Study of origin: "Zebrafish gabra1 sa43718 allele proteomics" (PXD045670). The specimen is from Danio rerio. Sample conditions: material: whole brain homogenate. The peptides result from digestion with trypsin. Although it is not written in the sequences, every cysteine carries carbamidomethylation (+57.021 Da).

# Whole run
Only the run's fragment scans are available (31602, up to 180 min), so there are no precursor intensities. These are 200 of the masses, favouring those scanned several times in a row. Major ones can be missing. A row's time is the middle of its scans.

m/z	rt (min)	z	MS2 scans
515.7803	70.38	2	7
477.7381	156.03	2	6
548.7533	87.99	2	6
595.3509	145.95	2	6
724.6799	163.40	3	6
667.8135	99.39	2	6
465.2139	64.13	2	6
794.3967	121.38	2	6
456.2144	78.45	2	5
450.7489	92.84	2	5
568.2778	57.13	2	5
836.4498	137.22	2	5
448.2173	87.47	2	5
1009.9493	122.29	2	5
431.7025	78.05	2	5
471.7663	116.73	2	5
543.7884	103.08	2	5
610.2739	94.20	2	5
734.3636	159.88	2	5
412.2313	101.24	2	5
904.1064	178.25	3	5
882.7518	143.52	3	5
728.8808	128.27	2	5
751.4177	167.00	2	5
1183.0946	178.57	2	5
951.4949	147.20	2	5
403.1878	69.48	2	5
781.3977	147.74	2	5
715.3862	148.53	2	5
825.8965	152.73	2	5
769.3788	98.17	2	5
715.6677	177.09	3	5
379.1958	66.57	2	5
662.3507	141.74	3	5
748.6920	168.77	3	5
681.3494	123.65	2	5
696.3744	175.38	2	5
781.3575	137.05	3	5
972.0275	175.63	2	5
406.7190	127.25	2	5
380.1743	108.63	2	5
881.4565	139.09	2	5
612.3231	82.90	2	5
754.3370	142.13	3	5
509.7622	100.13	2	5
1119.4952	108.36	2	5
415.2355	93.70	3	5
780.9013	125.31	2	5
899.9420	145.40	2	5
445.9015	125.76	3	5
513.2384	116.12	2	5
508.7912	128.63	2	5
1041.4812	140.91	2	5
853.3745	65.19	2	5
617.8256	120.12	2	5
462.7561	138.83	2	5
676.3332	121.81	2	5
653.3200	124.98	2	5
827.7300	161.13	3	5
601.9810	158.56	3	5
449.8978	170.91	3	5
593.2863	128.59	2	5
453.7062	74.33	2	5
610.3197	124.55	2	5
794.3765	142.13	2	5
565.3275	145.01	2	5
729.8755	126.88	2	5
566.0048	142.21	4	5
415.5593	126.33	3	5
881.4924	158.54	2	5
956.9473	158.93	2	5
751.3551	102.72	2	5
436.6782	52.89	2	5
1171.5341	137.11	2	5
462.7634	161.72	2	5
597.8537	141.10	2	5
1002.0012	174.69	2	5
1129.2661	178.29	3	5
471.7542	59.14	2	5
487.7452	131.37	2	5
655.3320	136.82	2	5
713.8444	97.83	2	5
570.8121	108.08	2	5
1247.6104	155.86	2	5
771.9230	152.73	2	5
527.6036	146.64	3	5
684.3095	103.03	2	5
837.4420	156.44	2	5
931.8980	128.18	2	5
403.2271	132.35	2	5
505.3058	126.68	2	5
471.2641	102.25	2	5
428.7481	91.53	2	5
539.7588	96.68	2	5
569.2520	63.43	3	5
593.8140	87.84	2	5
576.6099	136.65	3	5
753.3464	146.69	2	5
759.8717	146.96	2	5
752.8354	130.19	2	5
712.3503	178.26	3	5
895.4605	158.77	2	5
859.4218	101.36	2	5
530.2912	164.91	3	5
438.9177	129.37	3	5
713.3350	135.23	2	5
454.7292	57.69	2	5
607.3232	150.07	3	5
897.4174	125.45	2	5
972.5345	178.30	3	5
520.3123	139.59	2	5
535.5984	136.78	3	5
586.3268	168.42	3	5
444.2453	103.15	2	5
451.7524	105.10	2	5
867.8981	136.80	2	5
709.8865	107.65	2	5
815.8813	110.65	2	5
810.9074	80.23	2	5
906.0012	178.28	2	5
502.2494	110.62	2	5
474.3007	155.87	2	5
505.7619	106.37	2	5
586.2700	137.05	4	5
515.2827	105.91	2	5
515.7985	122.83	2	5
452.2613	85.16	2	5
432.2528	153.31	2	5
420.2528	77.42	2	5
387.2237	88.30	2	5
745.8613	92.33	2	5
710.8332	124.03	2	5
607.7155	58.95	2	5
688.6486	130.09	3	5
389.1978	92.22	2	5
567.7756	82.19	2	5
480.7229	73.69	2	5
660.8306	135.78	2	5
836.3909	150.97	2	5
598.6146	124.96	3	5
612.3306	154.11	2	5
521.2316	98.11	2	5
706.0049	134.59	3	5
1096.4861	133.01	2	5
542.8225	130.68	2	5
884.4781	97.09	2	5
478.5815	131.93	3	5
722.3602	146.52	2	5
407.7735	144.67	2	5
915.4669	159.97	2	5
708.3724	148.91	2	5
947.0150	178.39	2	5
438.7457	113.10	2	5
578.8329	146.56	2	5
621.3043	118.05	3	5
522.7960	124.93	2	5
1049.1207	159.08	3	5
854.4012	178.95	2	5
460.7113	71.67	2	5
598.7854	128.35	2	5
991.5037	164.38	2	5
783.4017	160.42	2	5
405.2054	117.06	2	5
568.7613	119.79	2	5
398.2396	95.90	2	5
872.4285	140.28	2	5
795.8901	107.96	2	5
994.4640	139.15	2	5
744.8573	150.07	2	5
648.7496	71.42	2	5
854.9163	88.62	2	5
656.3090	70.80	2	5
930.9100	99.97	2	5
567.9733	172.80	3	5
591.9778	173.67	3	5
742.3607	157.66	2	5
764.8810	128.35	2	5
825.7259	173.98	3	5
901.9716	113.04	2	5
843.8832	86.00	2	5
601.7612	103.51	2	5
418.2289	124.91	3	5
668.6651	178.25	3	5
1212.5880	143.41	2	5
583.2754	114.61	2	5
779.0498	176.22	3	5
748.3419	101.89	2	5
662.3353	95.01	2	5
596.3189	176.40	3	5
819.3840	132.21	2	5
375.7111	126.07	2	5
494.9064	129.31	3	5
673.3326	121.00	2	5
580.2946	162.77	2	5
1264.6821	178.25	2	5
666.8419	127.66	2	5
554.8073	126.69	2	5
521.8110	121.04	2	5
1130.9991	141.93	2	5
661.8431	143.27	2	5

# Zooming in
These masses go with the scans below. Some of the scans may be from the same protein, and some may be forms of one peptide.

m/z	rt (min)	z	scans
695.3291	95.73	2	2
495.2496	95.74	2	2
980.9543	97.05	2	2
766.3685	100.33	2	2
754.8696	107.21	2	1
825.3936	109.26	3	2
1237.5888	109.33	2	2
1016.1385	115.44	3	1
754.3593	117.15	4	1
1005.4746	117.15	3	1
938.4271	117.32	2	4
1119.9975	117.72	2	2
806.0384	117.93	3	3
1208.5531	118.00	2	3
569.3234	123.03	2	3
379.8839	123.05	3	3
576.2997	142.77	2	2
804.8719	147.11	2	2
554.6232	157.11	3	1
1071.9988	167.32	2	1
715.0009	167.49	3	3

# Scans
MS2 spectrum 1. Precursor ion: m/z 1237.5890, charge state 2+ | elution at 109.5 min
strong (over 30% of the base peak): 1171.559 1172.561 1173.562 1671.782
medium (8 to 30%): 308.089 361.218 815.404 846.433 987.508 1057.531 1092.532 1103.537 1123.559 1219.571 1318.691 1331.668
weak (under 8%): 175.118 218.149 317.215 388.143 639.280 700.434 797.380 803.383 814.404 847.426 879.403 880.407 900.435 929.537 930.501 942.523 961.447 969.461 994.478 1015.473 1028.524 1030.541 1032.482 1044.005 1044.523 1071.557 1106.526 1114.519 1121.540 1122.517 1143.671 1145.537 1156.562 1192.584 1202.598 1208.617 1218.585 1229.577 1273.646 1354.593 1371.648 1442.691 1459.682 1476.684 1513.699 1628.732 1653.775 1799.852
Potential peptides:
1. TNGDVSTKPDGEAVAADGNGTAEVAK (confidence 0.99)
Protein: MARCKS-related protein 1-A (marcksl1a, Q6PD99)
Ion assignments: 1671.782 (y18); 1092.532 (y23-18^2+); 846.433 (y9); 1103.537 (y12); 1459.682 (y16); 1015.473 (b10); 1371.648 (b14); 1628.732 (b17); 388.143 (b4); 961.447 (y10); 803.383 (b8); 1354.593 (b14-17); 1273.646 (y14); 1121.540 (y24-17^2+); 1202.598 (y13); 317.215 (y3); 1653.775 (y18-18); 1442.691 (b15); 1044.005 (y22^2+); 994.478 (y21^2+); 1032.482 (y11); 900.435 (b9); 218.149 (y2); 1513.699 (b16); 1799.852 (y19)

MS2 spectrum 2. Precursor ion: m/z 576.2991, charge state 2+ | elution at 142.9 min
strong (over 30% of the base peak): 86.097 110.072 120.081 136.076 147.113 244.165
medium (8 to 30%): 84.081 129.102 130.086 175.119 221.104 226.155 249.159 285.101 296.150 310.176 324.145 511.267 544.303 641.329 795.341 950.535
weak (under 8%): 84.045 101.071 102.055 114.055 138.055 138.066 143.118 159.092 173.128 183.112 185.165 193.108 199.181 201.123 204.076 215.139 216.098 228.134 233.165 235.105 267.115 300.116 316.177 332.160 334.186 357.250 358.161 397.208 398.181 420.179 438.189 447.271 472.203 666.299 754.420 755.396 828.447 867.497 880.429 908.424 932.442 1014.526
Potential peptides:
1. HWNLDELPK (confidence 0.90)
Protein: RNA helicase (ddx5, F1Q5L6)
Ion assignments: 110.072 (immonium H); 86.097 (immonium L/I); 244.165 (y2); 147.113 (y1); 129.102 (y1-18); 84.081 (immonium K-17); 130.086 (y1-17); 324.145 (b2); 296.150 (a2); 795.341 (b6); 226.155 (y2-18); 666.299 (b5); 1014.526 (y8); 84.045 (immonium E-18); 828.447 (y7); 908.424 (b7); 102.055 (immonium E); 159.092 (immonium W); 228.134 (internal NL); 357.250 (y3); 472.203 (internal NLDE); 880.429 (a7); 420.179 (b3-18); 358.161 (internal LDE); 438.189 (b3)
Probably co-isolated: HM[Oxidation]LLPFSYK [z=2] - 285.101 (b2); 310.176 (y2); 397.208 (y3); 511.267 (b4); 641.329 (y5); 867.497 (y7)

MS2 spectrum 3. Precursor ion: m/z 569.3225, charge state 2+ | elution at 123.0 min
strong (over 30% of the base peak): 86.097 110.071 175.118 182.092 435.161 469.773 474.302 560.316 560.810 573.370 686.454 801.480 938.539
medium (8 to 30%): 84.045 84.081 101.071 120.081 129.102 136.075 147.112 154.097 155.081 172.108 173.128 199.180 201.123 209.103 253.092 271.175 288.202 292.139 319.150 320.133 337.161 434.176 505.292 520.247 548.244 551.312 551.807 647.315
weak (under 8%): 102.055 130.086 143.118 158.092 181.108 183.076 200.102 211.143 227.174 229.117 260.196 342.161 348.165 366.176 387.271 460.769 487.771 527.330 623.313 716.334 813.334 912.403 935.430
Potential peptides:
1. QAHDLVSVLR (confidence 0.99)
Protein: RNA helicase (ddx5, F1Q5L6)
Ion assignments: 801.480 (y7); 110.071 (immonium H); 469.773 (y8^2+); 686.454 (y6); 560.810 (parent-17^2+); 86.097 (immonium L/I); 560.316 (parent-18^2+); 938.539 (y8); 573.370 (y5); 474.302 (y4); 182.092 (b2-18); 435.161 (b4-17); 175.118 (y1); 253.092 (internal HD); 320.133 (b3-17); 548.244 (b5-17); 84.045 (immonium Q-17); 434.176 (b4-18); 319.150 (b3-18); 172.108 (a2); 201.123 (internal DL-28); 209.103 (internal AH); 101.071 (a1); 505.292 (y9^2+); 288.202 (y2); 271.175 (y2-17); 337.161 (b3); 647.315 (b6-17); 366.176 (internal HDL); 181.108 (internal AH-28); 229.117 (internal DL); 460.769 (y8-18^2+); 387.271 (y3); 183.076 (b2-17); 200.102 (b2); 158.092 (y1-17)

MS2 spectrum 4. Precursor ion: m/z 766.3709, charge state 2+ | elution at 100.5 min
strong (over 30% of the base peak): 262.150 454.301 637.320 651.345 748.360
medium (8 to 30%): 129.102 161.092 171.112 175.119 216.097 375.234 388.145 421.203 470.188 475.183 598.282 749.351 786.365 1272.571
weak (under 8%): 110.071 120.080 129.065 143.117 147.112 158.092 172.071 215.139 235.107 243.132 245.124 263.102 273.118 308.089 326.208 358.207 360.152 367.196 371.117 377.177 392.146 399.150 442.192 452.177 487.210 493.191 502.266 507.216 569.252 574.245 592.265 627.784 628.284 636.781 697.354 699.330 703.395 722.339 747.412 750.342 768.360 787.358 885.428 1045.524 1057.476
Potential peptides:
1. TNGDVSTKPDGEAVAA (confidence 0.70)
Protein: MARCKS-related protein 1-A (marcksl1a, Q6PD99), if the peptide is right
Ion assignments: 216.097 (b2); 161.092 (y2); 1272.571 (b13); 470.188 (b5-17); 388.145 (b4); 786.365 (b8-17); 371.117 (b4-17); 487.210 (b5); 574.245 (b6); 1045.524 (y11); 628.284 (b13-17^2+); 245.124 (a3); 636.781 (b13^2+); 360.152 (a4); 627.784 (b13-18^2+); 592.265 (b12-18^2+); 273.118 (b3)

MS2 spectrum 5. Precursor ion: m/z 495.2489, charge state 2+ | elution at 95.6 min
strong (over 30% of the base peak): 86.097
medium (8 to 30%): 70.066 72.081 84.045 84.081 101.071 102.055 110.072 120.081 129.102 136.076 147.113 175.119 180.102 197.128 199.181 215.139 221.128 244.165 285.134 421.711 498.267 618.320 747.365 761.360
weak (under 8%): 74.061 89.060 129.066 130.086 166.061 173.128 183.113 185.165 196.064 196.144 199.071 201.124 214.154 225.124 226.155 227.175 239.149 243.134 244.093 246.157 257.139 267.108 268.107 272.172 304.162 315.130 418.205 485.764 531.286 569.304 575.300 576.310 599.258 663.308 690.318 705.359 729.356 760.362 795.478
Potential peptides:
1. FHEANFPK (confidence 0.90)
Protein: RNA helicase (ddx5, F1Q5L6)
Ion assignments: 70.066 (immonium P); 129.102 (y1-18); 120.081 (immonium F); 110.072 (immonium H); 244.165 (y2); 147.113 (y1); 84.081 (immonium K-17); 102.055 (immonium E); 285.134 (b2); 421.711 (y7^2+); 84.045 (immonium E-18); 705.359 (y6); 130.086 (y1-17); 576.310 (y5); 257.139 (a2); 599.258 (b5); 315.130 (internal EAN); 226.155 (y2-18)
Probably co-isolated: EIESLNER [z=2] - 175.119 (y1); 243.134 (b2); 304.162 (y2); 418.205 (y3); 531.286 (y4); 618.320 (y5); 747.365 (y6)

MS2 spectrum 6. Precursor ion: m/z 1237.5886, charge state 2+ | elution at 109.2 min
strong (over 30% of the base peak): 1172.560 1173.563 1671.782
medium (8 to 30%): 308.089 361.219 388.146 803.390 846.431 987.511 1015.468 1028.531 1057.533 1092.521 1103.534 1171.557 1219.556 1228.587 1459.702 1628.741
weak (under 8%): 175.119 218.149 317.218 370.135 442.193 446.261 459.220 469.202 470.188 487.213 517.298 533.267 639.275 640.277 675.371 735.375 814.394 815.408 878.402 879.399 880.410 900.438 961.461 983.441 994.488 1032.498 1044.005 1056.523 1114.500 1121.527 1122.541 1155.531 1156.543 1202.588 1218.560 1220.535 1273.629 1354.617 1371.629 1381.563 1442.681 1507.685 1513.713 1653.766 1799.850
The same precursor as scan 1 and at about the same time. Recurring here: that scan's y11, y12, y13, y14, y16, y18, y21^2+ and y22^2+.
Potential peptides:
1. TNGDVSTKPDGEAVAADGNGTAEVAK (confidence 0.99)
Protein: MARCKS-related protein 1-A (marcksl1a, Q6PD99)
Ion assignments: 1671.782 (y18); 846.431 (y9); 1092.521 (y23-18^2+); 1103.534 (y12); 1459.702 (y16); 1015.468 (b10); 1628.741 (b17); 388.146 (b4); 803.390 (b8); 1228.587 (parent-18^2+); 1273.629 (y14); 1032.498 (y11); 487.213 (b5); 317.218 (y3); 446.261 (y4); 1044.005 (y22^2+); 1121.527 (y24-17^2+); 994.488 (y21^2+); 1371.629 (b14); 961.461 (y10); 900.438 (b9); 1653.766 (y18-18); 218.149 (y2); 1202.588 (y13); 1442.681 (b15); 1155.531 (b25-18^2+); 517.298 (y5); 470.188 (b5-17); 469.202 (b5-18); 675.371 (y7); 370.135 (b4-18); 459.220 (a5); 1513.713 (b16); 1354.617 (b14-17)

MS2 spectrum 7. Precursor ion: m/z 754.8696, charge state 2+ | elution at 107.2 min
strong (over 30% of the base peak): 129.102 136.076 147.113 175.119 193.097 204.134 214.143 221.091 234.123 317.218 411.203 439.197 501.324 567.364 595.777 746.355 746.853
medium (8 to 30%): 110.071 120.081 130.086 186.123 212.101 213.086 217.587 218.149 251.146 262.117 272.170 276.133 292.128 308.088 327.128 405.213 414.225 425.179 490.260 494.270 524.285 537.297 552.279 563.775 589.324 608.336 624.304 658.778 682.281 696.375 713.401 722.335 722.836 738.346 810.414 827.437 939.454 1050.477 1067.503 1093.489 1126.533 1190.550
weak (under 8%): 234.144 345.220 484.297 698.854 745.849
Potential peptides:
1. NFYQENPDVARR (confidence 0.99)
Protein: RNA helicase (ddx5, F1Q5L6)
Ion assignments: 175.119 (y1); 501.324 (y4); 234.123 (a2); 136.076 (immonium Y); 439.197 (internal FYQ); 746.853 (parent-17^2+ M+1); 746.355 (parent-17^2+); 262.117 (b2); 425.179 (b3); 120.081 (immonium F); 696.375 (y6-17); 624.304 (y10^2+); 1067.503 (y9-17); 327.128 (internal NPD); 713.401 (y6); 682.281 (b5); 810.414 (y7-17); 939.454 (y8-17); 405.213 (y7-18^2+); 414.225 (y7^2+); 827.437 (y7); 745.849 (parent-18^2+); 484.297 (y4-17)

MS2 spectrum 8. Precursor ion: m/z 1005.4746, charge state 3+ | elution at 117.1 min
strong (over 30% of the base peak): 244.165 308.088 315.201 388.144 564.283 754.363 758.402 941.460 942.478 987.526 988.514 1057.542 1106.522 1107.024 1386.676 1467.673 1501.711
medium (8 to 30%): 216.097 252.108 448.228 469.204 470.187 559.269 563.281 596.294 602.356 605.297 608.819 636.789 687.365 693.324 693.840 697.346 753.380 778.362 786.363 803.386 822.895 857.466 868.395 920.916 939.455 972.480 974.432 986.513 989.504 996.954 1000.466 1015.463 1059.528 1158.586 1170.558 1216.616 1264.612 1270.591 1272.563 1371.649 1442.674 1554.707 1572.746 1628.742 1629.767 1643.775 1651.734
Compared with scan 1, the neutral mass is about 540.24 Da heavier. Shared peaks include that scan's b4, b8, b10, b14, b15 and b17. Shifted by that mass: that scan's y2 to 758.402 (y7 here), y3 to 857.466 (y8 here), y9 to 1386.676 (y14 here), y10 to 1501.711 (y15 here), y11 to 1572.746 (y16 here).
Potential peptides:
1. TNGDVSTKPDGEAVAADGNGTAEVAKDEAPK (confidence 0.99)
Protein: MARCKS-related protein 1-A (marcksl1a, Q6PD99)
Ion assignments: 244.165 (y2); 1107.024 (y23^2+ M+1); 1057.542 (y10); 1386.676 (y14); 1106.522 (y23^2+); 388.144 (b4); 758.402 (y7); 315.201 (y3); 1501.711 (y15); 470.187 (b5-17); 1643.775 (y17); 559.269 (y5); 636.789 (b13^2+); 216.097 (b2); 1272.563 (b13); 1000.466 (y21^2+); 1628.742 (b17); 986.513 (y9); 693.840 (y14^2+); 857.466 (y8); 786.363 (b8-17); 1264.612 (y26^2+); 1371.649 (b14); 1442.674 (b15); 1015.463 (b10); 687.365 (y6); 1572.746 (y16); 1170.558 (y24^2+); 803.386 (b8); 778.362 (y16-17^2+); 1158.586 (y11); 469.204 (b5-18)

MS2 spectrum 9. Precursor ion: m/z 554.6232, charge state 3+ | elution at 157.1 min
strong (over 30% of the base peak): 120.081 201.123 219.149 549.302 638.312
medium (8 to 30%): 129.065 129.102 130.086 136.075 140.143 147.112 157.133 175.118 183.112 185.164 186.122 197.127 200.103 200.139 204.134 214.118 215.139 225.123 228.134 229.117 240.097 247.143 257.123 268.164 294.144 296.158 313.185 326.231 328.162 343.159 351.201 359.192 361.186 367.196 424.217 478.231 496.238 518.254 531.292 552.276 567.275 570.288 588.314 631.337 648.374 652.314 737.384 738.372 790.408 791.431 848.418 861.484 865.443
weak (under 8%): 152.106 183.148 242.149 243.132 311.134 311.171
Potential peptides:
1. ELAQQVQQVAAEYGK (confidence 0.99)
Protein: RNA helicase (ddx5, F1Q5L6)
Ion assignments: 638.312 (y6); 367.196 (y3); 215.139 (a2); 129.102 (y1-18); 204.134 (y2); 136.075 (immonium Y); 737.384 (y7); 147.112 (y1); 186.122 (y2-18); 567.275 (y5); 328.162 (internal AQQ); 313.185 (internal LAQ); 424.217 (b4-18); 848.418 (y8-17); 552.276 (b5-18); 130.086 (y1-17); 496.238 (y4); 296.158 (b3-18); 570.288 (b5); 865.443 (y8); 478.231 (y4-18); 225.123 (b2-18); 243.132 (b2); 242.149 (internal VAA)
Probably co-isolated: FVNVVPTFGK [z=2] - 247.143 (b2); 351.201 (y3); 361.186 (b3); 549.302 (y5); 648.374 (y6); 861.484 (y8)

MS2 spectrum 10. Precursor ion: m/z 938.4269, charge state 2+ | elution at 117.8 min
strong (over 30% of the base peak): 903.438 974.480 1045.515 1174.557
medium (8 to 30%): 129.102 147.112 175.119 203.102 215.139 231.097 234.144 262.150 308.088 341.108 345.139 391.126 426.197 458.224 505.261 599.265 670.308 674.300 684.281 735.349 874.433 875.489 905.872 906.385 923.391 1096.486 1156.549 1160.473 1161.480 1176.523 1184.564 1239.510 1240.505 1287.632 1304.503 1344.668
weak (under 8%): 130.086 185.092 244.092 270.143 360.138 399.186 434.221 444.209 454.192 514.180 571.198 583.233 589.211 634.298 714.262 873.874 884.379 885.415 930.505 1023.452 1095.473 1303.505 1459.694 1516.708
Potential peptides:
1. TEEGDGIEAAPATEAEASK (confidence 0.99)
Protein: MARCKS-related protein 1-A (marcksl1a, Q6PD99)
Ion assignments: 903.438 (y9); 1174.557 (y12); 974.480 (y10); 1045.515 (y11); 231.097 (b2); 203.102 (a2); 505.261 (y5); 129.102 (y1-18); 1156.549 (y12-18); 1344.668 (y14); 684.281 (b7-18); 599.265 (internal PATEAE); 735.349 (y7); 234.144 (y2); 147.112 (y1); 1287.632 (y13); 885.415 (y9-18); 571.198 (b6-18); 434.221 (y4); 634.298 (y6); 589.211 (b6); 514.180 (b5-18); 399.186 (internal PATE); 1459.694 (y15); 130.086 (y1-17); 360.138 (b3); 270.143 (internal PAT); 1516.708 (y16)

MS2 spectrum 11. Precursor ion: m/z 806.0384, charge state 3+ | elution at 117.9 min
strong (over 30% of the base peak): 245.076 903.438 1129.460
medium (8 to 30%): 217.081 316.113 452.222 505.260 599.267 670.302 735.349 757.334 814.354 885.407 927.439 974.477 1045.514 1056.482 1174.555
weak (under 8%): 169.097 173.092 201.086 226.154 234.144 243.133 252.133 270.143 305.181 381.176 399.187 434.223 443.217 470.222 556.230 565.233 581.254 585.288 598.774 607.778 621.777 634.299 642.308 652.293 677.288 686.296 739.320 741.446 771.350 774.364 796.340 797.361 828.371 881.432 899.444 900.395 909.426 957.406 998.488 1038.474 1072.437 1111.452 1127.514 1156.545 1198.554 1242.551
Compared with scan 10, this peptide measures about 540.25 Da heavier. Shared peaks include scan 10's y4, y5, y6, y7, y9, y10, y11 and y12. Moved by the same mass: that scan's b2 to 771.350 (b7 here), b3 to 900.395 (b8 here), b6 to 1129.460 (b11 here).
Potential peptides:
1. DEAPKTEEGDGIEAAPATEAEASK (confidence 0.99)
Protein: MARCKS-related protein 1-A (marcksl1a, Q6PD99)
Ion assignments: 903.438 (y9); 1129.460 (b11); 245.076 (b2); 452.222 (y9^2+); 974.477 (y10); 1045.514 (y11); 735.349 (y7); 1174.555 (y12); 316.113 (b3); 217.081 (a2); 505.260 (y5); 599.267 (internal PATEAE); 757.334 (b15^2+); 565.233 (b11^2+); 1072.437 (b10); 201.086 (internal EA); 443.217 (y9-18^2+); 169.097 (internal AP); 434.223 (y4); 226.154 (internal PK); 634.299 (y6); 470.222 (internal PATEA); 642.308 (b6); 1111.452 (b11-18); 1242.551 (b12); 686.296 (b13^2+); 305.181 (y3); 621.777 (b12^2+); 585.288 (internal PKTEE); 399.187 (internal PATE); 270.143 (internal PAT); 234.144 (y2); 252.133 (internal PAT-18); 900.395 (b8); 957.406 (b9); 243.133 (internal IE); 1156.545 (y12-18); 556.230 (b11-18^2+); 173.092 (internal AT); 771.350 (b7); 677.288 (b13-18^2+)

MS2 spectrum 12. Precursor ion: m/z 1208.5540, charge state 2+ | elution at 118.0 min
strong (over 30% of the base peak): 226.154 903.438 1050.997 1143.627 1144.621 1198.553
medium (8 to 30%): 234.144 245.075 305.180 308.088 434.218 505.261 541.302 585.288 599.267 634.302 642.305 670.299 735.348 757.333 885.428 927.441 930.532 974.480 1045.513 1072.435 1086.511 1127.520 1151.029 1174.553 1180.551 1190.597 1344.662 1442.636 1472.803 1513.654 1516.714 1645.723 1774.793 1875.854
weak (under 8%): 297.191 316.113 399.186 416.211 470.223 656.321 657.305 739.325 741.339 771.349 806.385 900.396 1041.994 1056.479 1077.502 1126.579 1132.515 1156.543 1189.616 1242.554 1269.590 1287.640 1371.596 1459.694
The same neutral mass as scan 11, in a different charge state and at about the same time. The peaks in common include that scan's y4, y5, y6, y7, y9, y10, y11 and y12.
Potential peptides:
1. DEAPKTEEGDGIEAAPATEAEASK (confidence 0.99)
Protein: MARCKS-related protein 1-A (marcksl1a, Q6PD99)
Ion assignments: 903.438 (y9); 1050.997 (y21^2+); 226.154 (internal PK); 1344.662 (y14); 1513.654 (b15); 974.480 (y10); 1174.553 (y12); 1045.513 (y11); 1516.714 (y16); 757.333 (b15^2+); 505.261 (y5); 305.180 (y3); 1072.435 (b10); 1875.854 (y19); 642.305 (b6); 234.144 (y2); 735.348 (y7); 1086.511 (y22^2+); 245.075 (b2); 434.218 (y4); 634.302 (y6); 599.267 (internal PATEAE); 1645.723 (y17); 885.428 (y9-18); 1442.636 (b14); 1151.029 (y23^2+); 585.288 (internal PKTEE); 1774.793 (y18); 470.223 (internal PATEA); 1041.994 (y21-18^2+); 1371.596 (b13); 1056.479 (b21^2+); 771.349 (b7); 900.396 (b8); 1242.554 (b12); 1459.694 (y15); 806.385 (y8); 416.211 (y4-18); 316.113 (b3); 399.186 (internal PATE); 297.191 (internal APK); 1077.502 (y22-18^2+); 1156.543 (y12-18); 1287.640 (y13)

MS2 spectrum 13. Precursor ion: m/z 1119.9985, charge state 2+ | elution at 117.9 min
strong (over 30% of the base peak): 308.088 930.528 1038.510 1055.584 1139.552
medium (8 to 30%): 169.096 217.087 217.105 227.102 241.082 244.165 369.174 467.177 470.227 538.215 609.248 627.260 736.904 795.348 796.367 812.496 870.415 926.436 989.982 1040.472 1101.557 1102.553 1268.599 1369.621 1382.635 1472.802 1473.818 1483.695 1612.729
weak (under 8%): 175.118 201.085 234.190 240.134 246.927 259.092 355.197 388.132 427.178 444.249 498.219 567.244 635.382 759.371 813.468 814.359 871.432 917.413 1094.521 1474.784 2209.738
Potential peptides:
1. EEEPAAETNETPAPEAEAEPK (confidence 0.99)
Protein: MARCKS-related protein 1-A (marcksl1a, Q6PD99)
Ion assignments: 1038.510 (y10); 1139.552 (y11); 1483.695 (y14); 870.415 (y8); 244.165 (y2); 369.174 (internal EPAA); 627.260 (b6); 1382.635 (y13); 1612.729 (y15); 467.177 (b4-18); 926.436 (y18^2+); 1268.599 (y12); 609.248 (b6-18); 470.227 (internal PAAET); 241.082 (b2-18); 538.215 (b5-18); 444.249 (y4); 355.197 (y3-18); 498.219 (internal PEAEA); 259.092 (b2); 388.132 (b3); 240.134 (internal PAA); 917.413 (y18-18^2+); 427.178 (internal EEPA)

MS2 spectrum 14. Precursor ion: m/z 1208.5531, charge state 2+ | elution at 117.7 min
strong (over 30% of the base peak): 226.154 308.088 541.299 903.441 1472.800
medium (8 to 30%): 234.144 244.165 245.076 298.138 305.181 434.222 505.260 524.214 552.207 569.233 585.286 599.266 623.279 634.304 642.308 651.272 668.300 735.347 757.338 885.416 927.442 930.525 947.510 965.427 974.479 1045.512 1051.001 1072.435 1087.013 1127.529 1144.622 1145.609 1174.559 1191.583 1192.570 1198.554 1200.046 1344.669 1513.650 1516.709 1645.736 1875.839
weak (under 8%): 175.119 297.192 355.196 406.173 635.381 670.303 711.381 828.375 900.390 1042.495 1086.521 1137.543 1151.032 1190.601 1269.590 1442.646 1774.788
The same neutral mass as scan 11, at another charge and at about the same time. The peaks in common include that scan's y4, y5, y6, y7, y9, y10, y11 and y12.
Potential peptides:
1. DEAPKTEEGDGIEAAPATEAEASK (confidence 0.99)
Protein: MARCKS-related protein 1-A (marcksl1a, Q6PD99)
Ion assignments: 903.441 (y9); 226.154 (internal PK); 974.479 (y10); 1051.001 (y21^2+); 1344.669 (y14); 1513.650 (b15); 1516.709 (y16); 505.260 (y5); 1174.559 (y12); 1045.512 (y11); 1200.046 (parent-17^2+); 1072.435 (b10); 305.181 (y3); 234.144 (y2); 1087.013 (y22^2+ M+1); 757.338 (b15^2+); 642.308 (b6); 735.347 (y7); 434.222 (y4); 585.286 (internal PKTEE); 885.416 (y9-18); 1875.839 (y19); 298.138 (internal EAP); 245.076 (b2); 1645.736 (y17); 634.304 (y6); 599.266 (internal PATEAE); 1042.495 (y21-17^2+); 1151.032 (y23^2+); 1086.521 (y22^2+); 1774.788 (y18); 900.390 (b8); 297.192 (internal APK)

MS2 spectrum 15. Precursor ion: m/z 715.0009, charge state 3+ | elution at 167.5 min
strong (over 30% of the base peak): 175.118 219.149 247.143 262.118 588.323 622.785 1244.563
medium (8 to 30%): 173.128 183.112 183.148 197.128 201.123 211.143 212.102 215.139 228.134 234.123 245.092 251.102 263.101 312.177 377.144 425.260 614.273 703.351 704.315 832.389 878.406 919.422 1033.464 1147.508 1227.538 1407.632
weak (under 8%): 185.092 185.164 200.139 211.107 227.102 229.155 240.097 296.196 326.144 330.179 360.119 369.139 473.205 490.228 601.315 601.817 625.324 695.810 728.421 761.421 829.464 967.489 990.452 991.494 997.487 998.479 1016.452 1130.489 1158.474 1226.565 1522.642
Potential peptides:
1. FVINFDYPNNSEDYIHR (confidence 0.99)
Protein: RNA helicase (ddx5, F1Q5L6)
Ion assignments: 219.149 (a2); 1244.563 (y10); 247.143 (b2); 622.785 (y10^2+); 262.118 (internal NF); 588.323 (y4); 175.118 (y1); 377.144 (internal NFD); 919.422 (y7); 312.177 (y2); 228.134 (internal IN); 703.351 (y5); 832.389 (y6); 1033.464 (y8); 1227.538 (y10-17); 1147.508 (y9); 614.273 (y10-17^2+); 704.315 (y11^2+); 212.102 (internal PN); 234.123 (internal NF-28); 1407.632 (y11); 425.260 (y3); 263.101 (internal FD); 200.139 (internal IN-28); 1522.642 (y12); 490.228 (internal INFD); 326.144 (internal PNN); 1130.489 (y9-17)

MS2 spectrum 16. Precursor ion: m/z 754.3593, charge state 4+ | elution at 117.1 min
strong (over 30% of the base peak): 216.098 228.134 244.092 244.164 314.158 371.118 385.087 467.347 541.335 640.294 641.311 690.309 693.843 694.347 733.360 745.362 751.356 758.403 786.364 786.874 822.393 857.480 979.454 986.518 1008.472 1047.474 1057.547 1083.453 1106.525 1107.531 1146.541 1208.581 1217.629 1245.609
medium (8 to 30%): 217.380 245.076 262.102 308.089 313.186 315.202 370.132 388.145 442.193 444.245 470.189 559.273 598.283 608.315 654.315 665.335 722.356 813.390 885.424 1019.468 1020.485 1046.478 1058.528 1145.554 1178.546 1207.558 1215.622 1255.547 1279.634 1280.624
The same neutral mass as scan 8, in a different charge state and at about the same time. Recurring here: scan 8's y3, y5, y7, y8, y9, y10, y14^2+ and y23^2+.
Potential peptides:
1. TNGDVSTKPDGEAVAADGNGTAEVAKDEAPK (confidence 0.99)
Protein: MARCKS-related protein 1-A (marcksl1a, Q6PD99)
Ion assignments: 244.164 (y2); 822.393 (y17^2+); 216.098 (b2); 786.874 (y16^2+); 694.347 (y14^2+ M+1); 1057.547 (y10); 693.843 (y14^2+); 986.518 (y9); 758.403 (y7); 979.454 (b21^2+); 786.364 (b8-17); 857.480 (y8); 371.118 (b4-17); 244.092 (internal ADG); 1106.525 (y23^2+); 751.356 (y15^2+); 444.245 (y4); 470.189 (b5-17); 388.145 (b4); 1255.547 (b13-17); 608.315 (y12^2+); 1215.622 (y12); 313.186 (internal AVAA); 559.273 (y5); 315.202 (y3); 665.335 (y13^2+); 813.390 (y17-18^2+); 370.132 (b4-18)

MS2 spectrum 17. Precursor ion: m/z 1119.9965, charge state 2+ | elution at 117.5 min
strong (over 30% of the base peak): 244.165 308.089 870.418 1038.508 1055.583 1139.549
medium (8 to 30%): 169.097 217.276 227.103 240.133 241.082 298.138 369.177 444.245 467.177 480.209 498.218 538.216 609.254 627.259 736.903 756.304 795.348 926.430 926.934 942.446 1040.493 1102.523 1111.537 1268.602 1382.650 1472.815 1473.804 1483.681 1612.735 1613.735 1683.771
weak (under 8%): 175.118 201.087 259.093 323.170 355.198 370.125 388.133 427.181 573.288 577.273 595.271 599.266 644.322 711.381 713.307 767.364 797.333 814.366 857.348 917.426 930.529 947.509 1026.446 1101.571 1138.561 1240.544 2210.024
Same precursor as scan 13 and at about the same time. Recurring here: that scan's y8, y10, y11, y12, y13, y14, y15 and y18^2+.
Potential peptides:
1. EEEPAAETNETPAPEAEAEPK (confidence 0.99)
Protein: MARCKS-related protein 1-A (marcksl1a, Q6PD99)
Ion assignments: 1038.508 (y10); 870.418 (y8); 1139.549 (y11); 244.165 (y2); 627.259 (b6); 1483.681 (y14); 369.177 (internal EPAA); 926.934 (y18^2+ M+1); 240.133 (internal PAA); 1613.735 (y15 M+1); 1268.602 (y12); 498.218 (internal PEAEA); 1382.650 (y13); 538.216 (b5-18); 1612.735 (y15); 241.082 (b2-18); 169.097 (internal PA); 1683.771 (y16); 467.177 (b4-18); 227.103 (internal EP); 926.430 (y18^2+); 298.138 (internal EPA); 609.254 (b6-18); 444.245 (y4); 756.304 (b7); 259.093 (b2); 427.181 (internal EEPA); 573.288 (y5); 644.322 (y6); 599.266 (a6); 355.198 (y3-18); 917.426 (y18-18^2+); 388.133 (b3); 857.348 (b8); 370.125 (b3-18); 595.271 (internal PAPEAE); 201.087 (internal AE)

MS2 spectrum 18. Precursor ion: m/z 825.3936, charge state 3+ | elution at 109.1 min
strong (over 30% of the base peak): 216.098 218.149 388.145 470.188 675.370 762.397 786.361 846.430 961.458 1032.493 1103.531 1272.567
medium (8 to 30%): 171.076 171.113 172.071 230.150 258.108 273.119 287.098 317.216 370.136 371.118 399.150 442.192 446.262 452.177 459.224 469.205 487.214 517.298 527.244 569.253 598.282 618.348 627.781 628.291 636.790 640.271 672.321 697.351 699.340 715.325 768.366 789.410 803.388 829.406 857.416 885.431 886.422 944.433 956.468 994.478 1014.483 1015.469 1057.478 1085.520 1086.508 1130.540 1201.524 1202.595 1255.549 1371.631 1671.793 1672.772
The same neutral mass as scan 6, in a different charge state and at about the same time. Shared peaks include that scan's y7, y9, y10, y11, y12, y13, y18 and y21^2+.
Potential peptides:
1. TNGDVSTKPDGEAVAADGNGTAEVAK (confidence 0.99)
Protein: MARCKS-related protein 1-A (marcksl1a, Q6PD99)
Ion assignments: 1103.531 (y12); 961.458 (y10); 1032.493 (y11); 846.430 (y9); 216.098 (b2); 1272.567 (b13); 786.361 (b8-17); 675.370 (y7); 388.145 (b4); 218.149 (y2); 470.188 (b5-17); 371.118 (b4-17); 517.298 (y5); 789.410 (y8); 487.214 (b5); 317.216 (y3); 627.781 (b13-18^2+); 399.150 (internal PDGE); 446.262 (y4); 1255.549 (b13-17); 1202.595 (y13); 636.790 (b13^2+); 1086.508 (y12-17); 569.253 (internal PDGEAV); 1015.469 (b10); 1671.793 (y18); 370.136 (b4-18); 287.098 (internal NGD); 1085.520 (y12-18); 803.388 (b8); 469.205 (b5-18); 172.071 (internal NG); 171.113 (internal AV); 230.150 (internal TK); 618.348 (y6); 258.108 (internal GEA); 273.119 (b3); 944.433 (y10-17); 994.478 (y21^2+); 829.406 (y9-17); 1201.524 (b12); 1014.483 (y11-18); 1371.631 (b14)

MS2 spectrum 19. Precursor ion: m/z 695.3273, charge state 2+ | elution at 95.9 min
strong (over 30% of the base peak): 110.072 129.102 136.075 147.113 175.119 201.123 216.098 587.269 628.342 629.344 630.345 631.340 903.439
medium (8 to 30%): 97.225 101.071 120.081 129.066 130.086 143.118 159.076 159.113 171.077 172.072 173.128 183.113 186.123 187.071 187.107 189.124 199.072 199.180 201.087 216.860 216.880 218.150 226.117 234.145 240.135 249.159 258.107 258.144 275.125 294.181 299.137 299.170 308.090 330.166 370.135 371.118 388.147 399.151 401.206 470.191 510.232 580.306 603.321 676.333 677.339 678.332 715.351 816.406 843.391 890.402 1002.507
Compared with scan 18, this peptide measures about 1084.52 Da lighter. Shared peaks include that scan's b2 and b4. Shifted by that mass: that scan's y18 to 587.269 (y6 here).
Potential peptides:
1. TNGDVSTKPDGEAV (confidence 0.99)
Protein: MARCKS-related protein 1-A (marcksl1a, Q6PD99)
Ion assignments: 903.439 (y9); 216.098 (b2); 587.269 (y6); 189.124 (y2); 371.118 (b4-17); 715.351 (y7); 470.191 (b5-17); 388.147 (b4); 1002.507 (y10); 816.406 (y8); 199.072 (b2-17); 370.135 (b4-18)

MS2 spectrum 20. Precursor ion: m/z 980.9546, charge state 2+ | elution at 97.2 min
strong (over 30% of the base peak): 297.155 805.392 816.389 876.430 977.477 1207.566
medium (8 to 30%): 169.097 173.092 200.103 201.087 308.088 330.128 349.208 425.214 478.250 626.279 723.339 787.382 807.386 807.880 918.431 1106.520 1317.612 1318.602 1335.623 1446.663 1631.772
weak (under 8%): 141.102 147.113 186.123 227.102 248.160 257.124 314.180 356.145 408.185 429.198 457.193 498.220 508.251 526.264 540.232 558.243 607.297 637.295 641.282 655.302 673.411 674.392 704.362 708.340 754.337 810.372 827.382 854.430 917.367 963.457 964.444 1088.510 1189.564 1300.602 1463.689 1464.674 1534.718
Potential peptides:
1. AEEPAQQTETAPTEETTK (confidence 0.99)
Protein: MARCKS-related protein 1-A (marcksl1a, Q6PD99)
Ion assignments: 805.392 (y7); 1207.566 (y11); 816.389 (y15^2+); 297.155 (internal PAQ); 977.477 (y9); 876.430 (y8); 1106.520 (y10); 201.087 (b2); 1318.602 (y12-17); 1335.623 (y12); 425.214 (internal PAQQ); 807.880 (y15-17^2+); 807.386 (y15-18^2+); 349.208 (y3); 173.092 (a2); 478.250 (y4); 723.339 (y13-18^2+); 330.128 (b3); 169.097 (internal PA); 1446.663 (y13-17); 1317.612 (y12-18); 1631.772 (y15); 626.279 (b6); 200.103 (internal AQ); 787.382 (y7-18); 457.193 (internal PTEE); 607.297 (y5); 248.160 (y2); 754.337 (b7); 1534.718 (y14); 655.302 (internal PAQQTE); 1463.689 (y13); 498.220 (b5); 1088.510 (y10-18); 257.124 (internal QQ); 1189.564 (y11-18); 147.113 (y1); 141.102 (internal PA-28); 227.102 (internal EP); 526.264 (internal PAQQT); 708.340 (y6); 558.243 (internal PTEET); 356.145 (internal EEP)

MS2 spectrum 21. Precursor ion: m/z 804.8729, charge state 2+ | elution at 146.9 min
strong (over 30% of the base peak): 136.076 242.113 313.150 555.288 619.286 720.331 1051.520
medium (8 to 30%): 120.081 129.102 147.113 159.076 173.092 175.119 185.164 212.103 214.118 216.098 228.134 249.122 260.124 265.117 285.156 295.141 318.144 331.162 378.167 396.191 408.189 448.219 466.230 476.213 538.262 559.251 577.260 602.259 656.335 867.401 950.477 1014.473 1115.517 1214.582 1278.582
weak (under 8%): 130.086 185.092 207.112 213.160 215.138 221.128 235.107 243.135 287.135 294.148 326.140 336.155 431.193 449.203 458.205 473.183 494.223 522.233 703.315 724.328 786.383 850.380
Potential peptides:
1. TGTAYTFFTPNNM[Oxidation]K (confidence 0.99)
Protein: RNA helicase (ddx5, F1Q5L6)
Ion assignments: 619.286 (y5); 555.288 (y5-64); 242.113 (b3-18); 313.150 (b4-18); 1051.520 (y9-64); 136.076 (immonium Y); 720.331 (y6); 260.124 (b3); 867.401 (y7); 656.335 (y6-64); 1115.517 (y9); 1014.473 (y8); 950.477 (y8-64); 602.259 (y5-17); 159.076 (b2); 129.102 (y1-18); 331.162 (b4); 212.103 (internal PN); 120.081 (immonium F); 476.213 (b5-18); 1214.582 (y10-64); 147.113 (y1); 408.189 (y3); 249.122 (internal TF); 1278.582 (y10); 396.191 (internal TFF); 265.117 (internal YT); 577.260 (b6-18); 318.144 (internal TAY-18); 295.141 (internal FF); 559.251 (internal YTFF); 173.092 (internal TA); 466.230 (a5); 336.155 (internal TAY); 207.112 (internal AY-28); 294.148 (y2); 221.128 (internal TF-28); 522.233 (y4); 473.183 (internal PNNM[Oxidation]); 235.107 (internal AY); 130.086 (y1-17); 850.380 (y7-17); 494.223 (b5); 724.328 (b7-18)

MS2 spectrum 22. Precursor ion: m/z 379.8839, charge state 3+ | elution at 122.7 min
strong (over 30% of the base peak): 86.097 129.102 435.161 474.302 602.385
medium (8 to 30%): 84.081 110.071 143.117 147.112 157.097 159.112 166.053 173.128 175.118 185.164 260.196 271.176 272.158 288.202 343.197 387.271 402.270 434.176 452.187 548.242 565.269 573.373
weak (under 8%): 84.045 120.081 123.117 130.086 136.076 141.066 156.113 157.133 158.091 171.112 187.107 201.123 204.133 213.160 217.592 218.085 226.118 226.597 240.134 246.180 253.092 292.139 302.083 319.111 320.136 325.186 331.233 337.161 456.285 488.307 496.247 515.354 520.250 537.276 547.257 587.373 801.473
The same neutral mass as scan 3, at another charge and at about the same time. The peaks in common include that scan's b3, y1, y2, y3, y4, y5 and y7.
Potential peptides:
1. QAHDLVSVLR (confidence 0.99)
Protein: RNA helicase (ddx5, F1Q5L6)
Ion assignments: 474.302 (y4); 86.097 (immonium L/I); 435.161 (b4-17); 175.118 (y1); 288.202 (y2); 434.176 (b4-18); 159.112 (internal VS-28); 110.071 (immonium H); 271.176 (y2-17); 452.187 (b4); 387.271 (y3); 548.242 (b5-17); 565.269 (b5); 573.373 (y5); 185.164 (internal LV-28); 187.107 (internal VS); 253.092 (internal HD); 84.045 (immonium Q-17); 320.136 (b3-17); 158.091 (y1-17); 217.592 (b4-18^2+); 547.257 (b5-18); 213.160 (internal LV); 218.085 (b4-17^2+); 537.276 (a5); 226.597 (b4^2+); 801.473 (y7); 337.161 (b3)
Probably co-isolated: GVSLAALK [z=2] - 147.112 (y1); 157.097 (b2); 260.196 (y2); 331.233 (y3); 402.270 (y4); 515.354 (y5); 602.385 (y6)

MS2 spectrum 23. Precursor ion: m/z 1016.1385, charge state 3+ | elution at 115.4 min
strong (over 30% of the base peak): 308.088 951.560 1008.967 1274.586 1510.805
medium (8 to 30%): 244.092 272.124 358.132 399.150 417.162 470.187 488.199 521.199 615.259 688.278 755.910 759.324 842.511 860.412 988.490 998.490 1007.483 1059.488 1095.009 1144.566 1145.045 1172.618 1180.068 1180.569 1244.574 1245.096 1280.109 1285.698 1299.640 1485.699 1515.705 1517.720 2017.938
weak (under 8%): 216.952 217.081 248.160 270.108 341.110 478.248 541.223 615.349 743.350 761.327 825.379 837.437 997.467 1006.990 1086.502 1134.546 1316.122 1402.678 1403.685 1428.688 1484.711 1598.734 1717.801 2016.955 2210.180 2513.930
Potential peptides:
1. ASEEAAEAVATPTTAEDKPEENGQAATETK (confidence 0.90)
Protein: MARCKS-related protein 1-A (marcksl1a, Q6PD99)
Ion assignments: 1008.967 (y19^2+); 1274.586 (y12); 1095.009 (y21^2+); 1059.488 (y20^2+); 1144.566 (y22^2+); 1180.569 (y23^2+ M+1); 1280.109 (y25^2+); 470.187 (b5-18); 759.324 (b8); 399.150 (b4-18); 488.199 (b5); 272.124 (internal EAA); 615.259 (internal PTTAED); 1244.574 (y24^2+); 1180.068 (y23^2+); 1517.720 (y14); 688.278 (b7); 417.162 (b4); 248.160 (y2); 1403.685 (y13 M+1); 1402.678 (y13); 1717.801 (y16); 1086.502 (y21-17^2+); 270.108 (b3-18); 2016.955 (y19); 541.223 (b6-18); 478.248 (y4)

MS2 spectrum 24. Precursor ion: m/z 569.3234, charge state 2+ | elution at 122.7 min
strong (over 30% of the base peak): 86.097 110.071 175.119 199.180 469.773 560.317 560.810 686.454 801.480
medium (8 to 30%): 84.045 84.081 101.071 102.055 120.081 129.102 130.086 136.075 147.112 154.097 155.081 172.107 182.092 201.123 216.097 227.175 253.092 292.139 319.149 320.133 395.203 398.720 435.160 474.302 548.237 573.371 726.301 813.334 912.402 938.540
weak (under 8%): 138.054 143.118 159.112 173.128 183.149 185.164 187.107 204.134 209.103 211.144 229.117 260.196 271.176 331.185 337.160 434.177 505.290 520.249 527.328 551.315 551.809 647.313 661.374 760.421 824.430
Same precursor as scan 3 and at about the same time. Shared peaks include scan 3's y1, y4, y5, y6, y7, y8, y8^2+ and y9^2+.
Potential peptides:
1. QAHDLVSVLR (confidence 0.99)
Protein: RNA helicase (ddx5, F1Q5L6)
Ion assignments: 86.097 (immonium L/I); 801.480 (y7); 110.071 (immonium H); 469.773 (y8^2+); 560.810 (parent-17^2+); 686.454 (y6); 560.317 (parent-18^2+); 175.119 (y1); 474.302 (y4); 573.371 (y5); 435.160 (b4-17); 938.540 (y8); 182.092 (b2-18); 84.045 (immonium Q-17); 253.092 (internal HD); 320.133 (b3-17); 101.071 (a1); 201.123 (internal DL-28); 172.107 (a2); 319.149 (b3-18); 434.177 (b4-18); 337.160 (b3); 229.117 (internal DL); 187.107 (internal VS); 159.112 (internal VS-28); 271.176 (y2-17); 647.313 (b6-17); 505.290 (y9^2+); 209.103 (internal AH)
Probably co-isolated: LLVSSEDYGR [z=2] - 227.175 (b2); 395.203 (y3); 726.301 (y6); 813.334 (y7); 912.402 (y8)

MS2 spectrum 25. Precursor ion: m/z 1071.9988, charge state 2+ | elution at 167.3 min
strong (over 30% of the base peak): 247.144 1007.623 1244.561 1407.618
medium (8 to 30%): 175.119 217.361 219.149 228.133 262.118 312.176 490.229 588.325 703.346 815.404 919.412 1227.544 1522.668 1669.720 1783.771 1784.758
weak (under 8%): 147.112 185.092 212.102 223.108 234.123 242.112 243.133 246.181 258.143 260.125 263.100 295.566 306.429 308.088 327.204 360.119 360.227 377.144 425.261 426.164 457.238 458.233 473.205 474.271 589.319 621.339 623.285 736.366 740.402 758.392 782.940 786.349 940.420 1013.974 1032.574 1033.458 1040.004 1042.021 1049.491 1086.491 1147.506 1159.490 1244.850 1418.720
Same neutral mass as scan 15, in a different charge state and at about the same time. Shared peaks include scan 15's y3, y4, y5, y8, y9, y10, y11 and y12.
Potential peptides:
1. FVINFDYPNNSEDYIHR (confidence 0.99)
Protein: RNA helicase (ddx5, F1Q5L6)
Ion assignments: 1244.561 (y10); 1407.618 (y11); 247.144 (b2); 588.325 (y4); 219.149 (a2); 1522.668 (y12); 175.119 (y1); 228.133 (internal IN); 262.118 (internal NF); 1669.720 (y13); 490.229 (internal INFD); 1227.544 (y10-17); 312.176 (y2); 703.346 (y5); 1783.771 (y14); 377.144 (internal NFD); 1033.458 (y8); 474.271 (b4); 360.227 (b3); 426.164 (internal FDY); 234.123 (internal NF-28); 425.261 (y3); 1147.506 (y9); 621.339 (b5); 327.204 (internal VIN); 940.420 (y15-17^2+); 736.366 (b6); 457.238 (b4-17); 212.102 (internal PN); 263.100 (internal FD)

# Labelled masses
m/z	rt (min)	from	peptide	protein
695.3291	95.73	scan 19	TNGDVSTKPDGEAV	marcksl1a
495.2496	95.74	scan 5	FHEANFPK	ddx5
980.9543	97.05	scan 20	AEEPAQQTETAPTEETTK	marcksl1a
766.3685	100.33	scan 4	TNGDVSTKPDGEAVAA (uncertain)	marcksl1a, if the peptide is right
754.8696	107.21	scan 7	NFYQENPDVARR	ddx5
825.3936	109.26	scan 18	TNGDVSTKPDGEAVAADGNGTAEVAK	marcksl1a
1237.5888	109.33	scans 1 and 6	TNGDVSTKPDGEAVAADGNGTAEVAK	marcksl1a
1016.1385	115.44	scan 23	ASEEAAEAVATPTTAEDKPEENGQAATETK	marcksl1a
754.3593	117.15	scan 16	TNGDVSTKPDGEAVAADGNGTAEVAKDEAPK	marcksl1a
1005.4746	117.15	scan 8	TNGDVSTKPDGEAVAADGNGTAEVAKDEAPK	marcksl1a
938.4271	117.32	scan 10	TEEGDGIEAAPATEAEASK	marcksl1a
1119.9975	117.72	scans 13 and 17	EEEPAAETNETPAPEAEAEPK	marcksl1a
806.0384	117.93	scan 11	DEAPKTEEGDGIEAAPATEAEASK	marcksl1a
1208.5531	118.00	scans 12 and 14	DEAPKTEEGDGIEAAPATEAEASK	marcksl1a
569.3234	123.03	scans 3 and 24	QAHDLVSVLR	ddx5
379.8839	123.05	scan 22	QAHDLVSVLR	ddx5
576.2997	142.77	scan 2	HWNLDELPK	ddx5
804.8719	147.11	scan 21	TGTAYTFFTPNNM[Oxidation]K	ddx5
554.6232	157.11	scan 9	ELAQQVQQVAAEYGK	ddx5
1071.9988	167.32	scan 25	FVINFDYPNNSEDYIHR	ddx5
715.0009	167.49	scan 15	FVINFDYPNNSEDYIHR	ddx5

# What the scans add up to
- Scans 1, 6, 8, 10, 11, 12, 13, 14, 16, 17, 18, 19, 20 and 23: 8 peptides of MARCKS-related protein 1-A (marcksl1a, Q6PD99). These scans cover residues 31-80, 114-164 and 172-189 of its 213 residues. Scan 4 may belong here too.
- Scans 2, 3, 5, 7, 9, 15, 21, 22, 24 and 25: 7 peptides of RNA helicase (ddx5, F1Q5L6). These scans cover residues 47-55, 59-70, 98-105, 180-194, 414-430 and 440-463 of its 617 residues.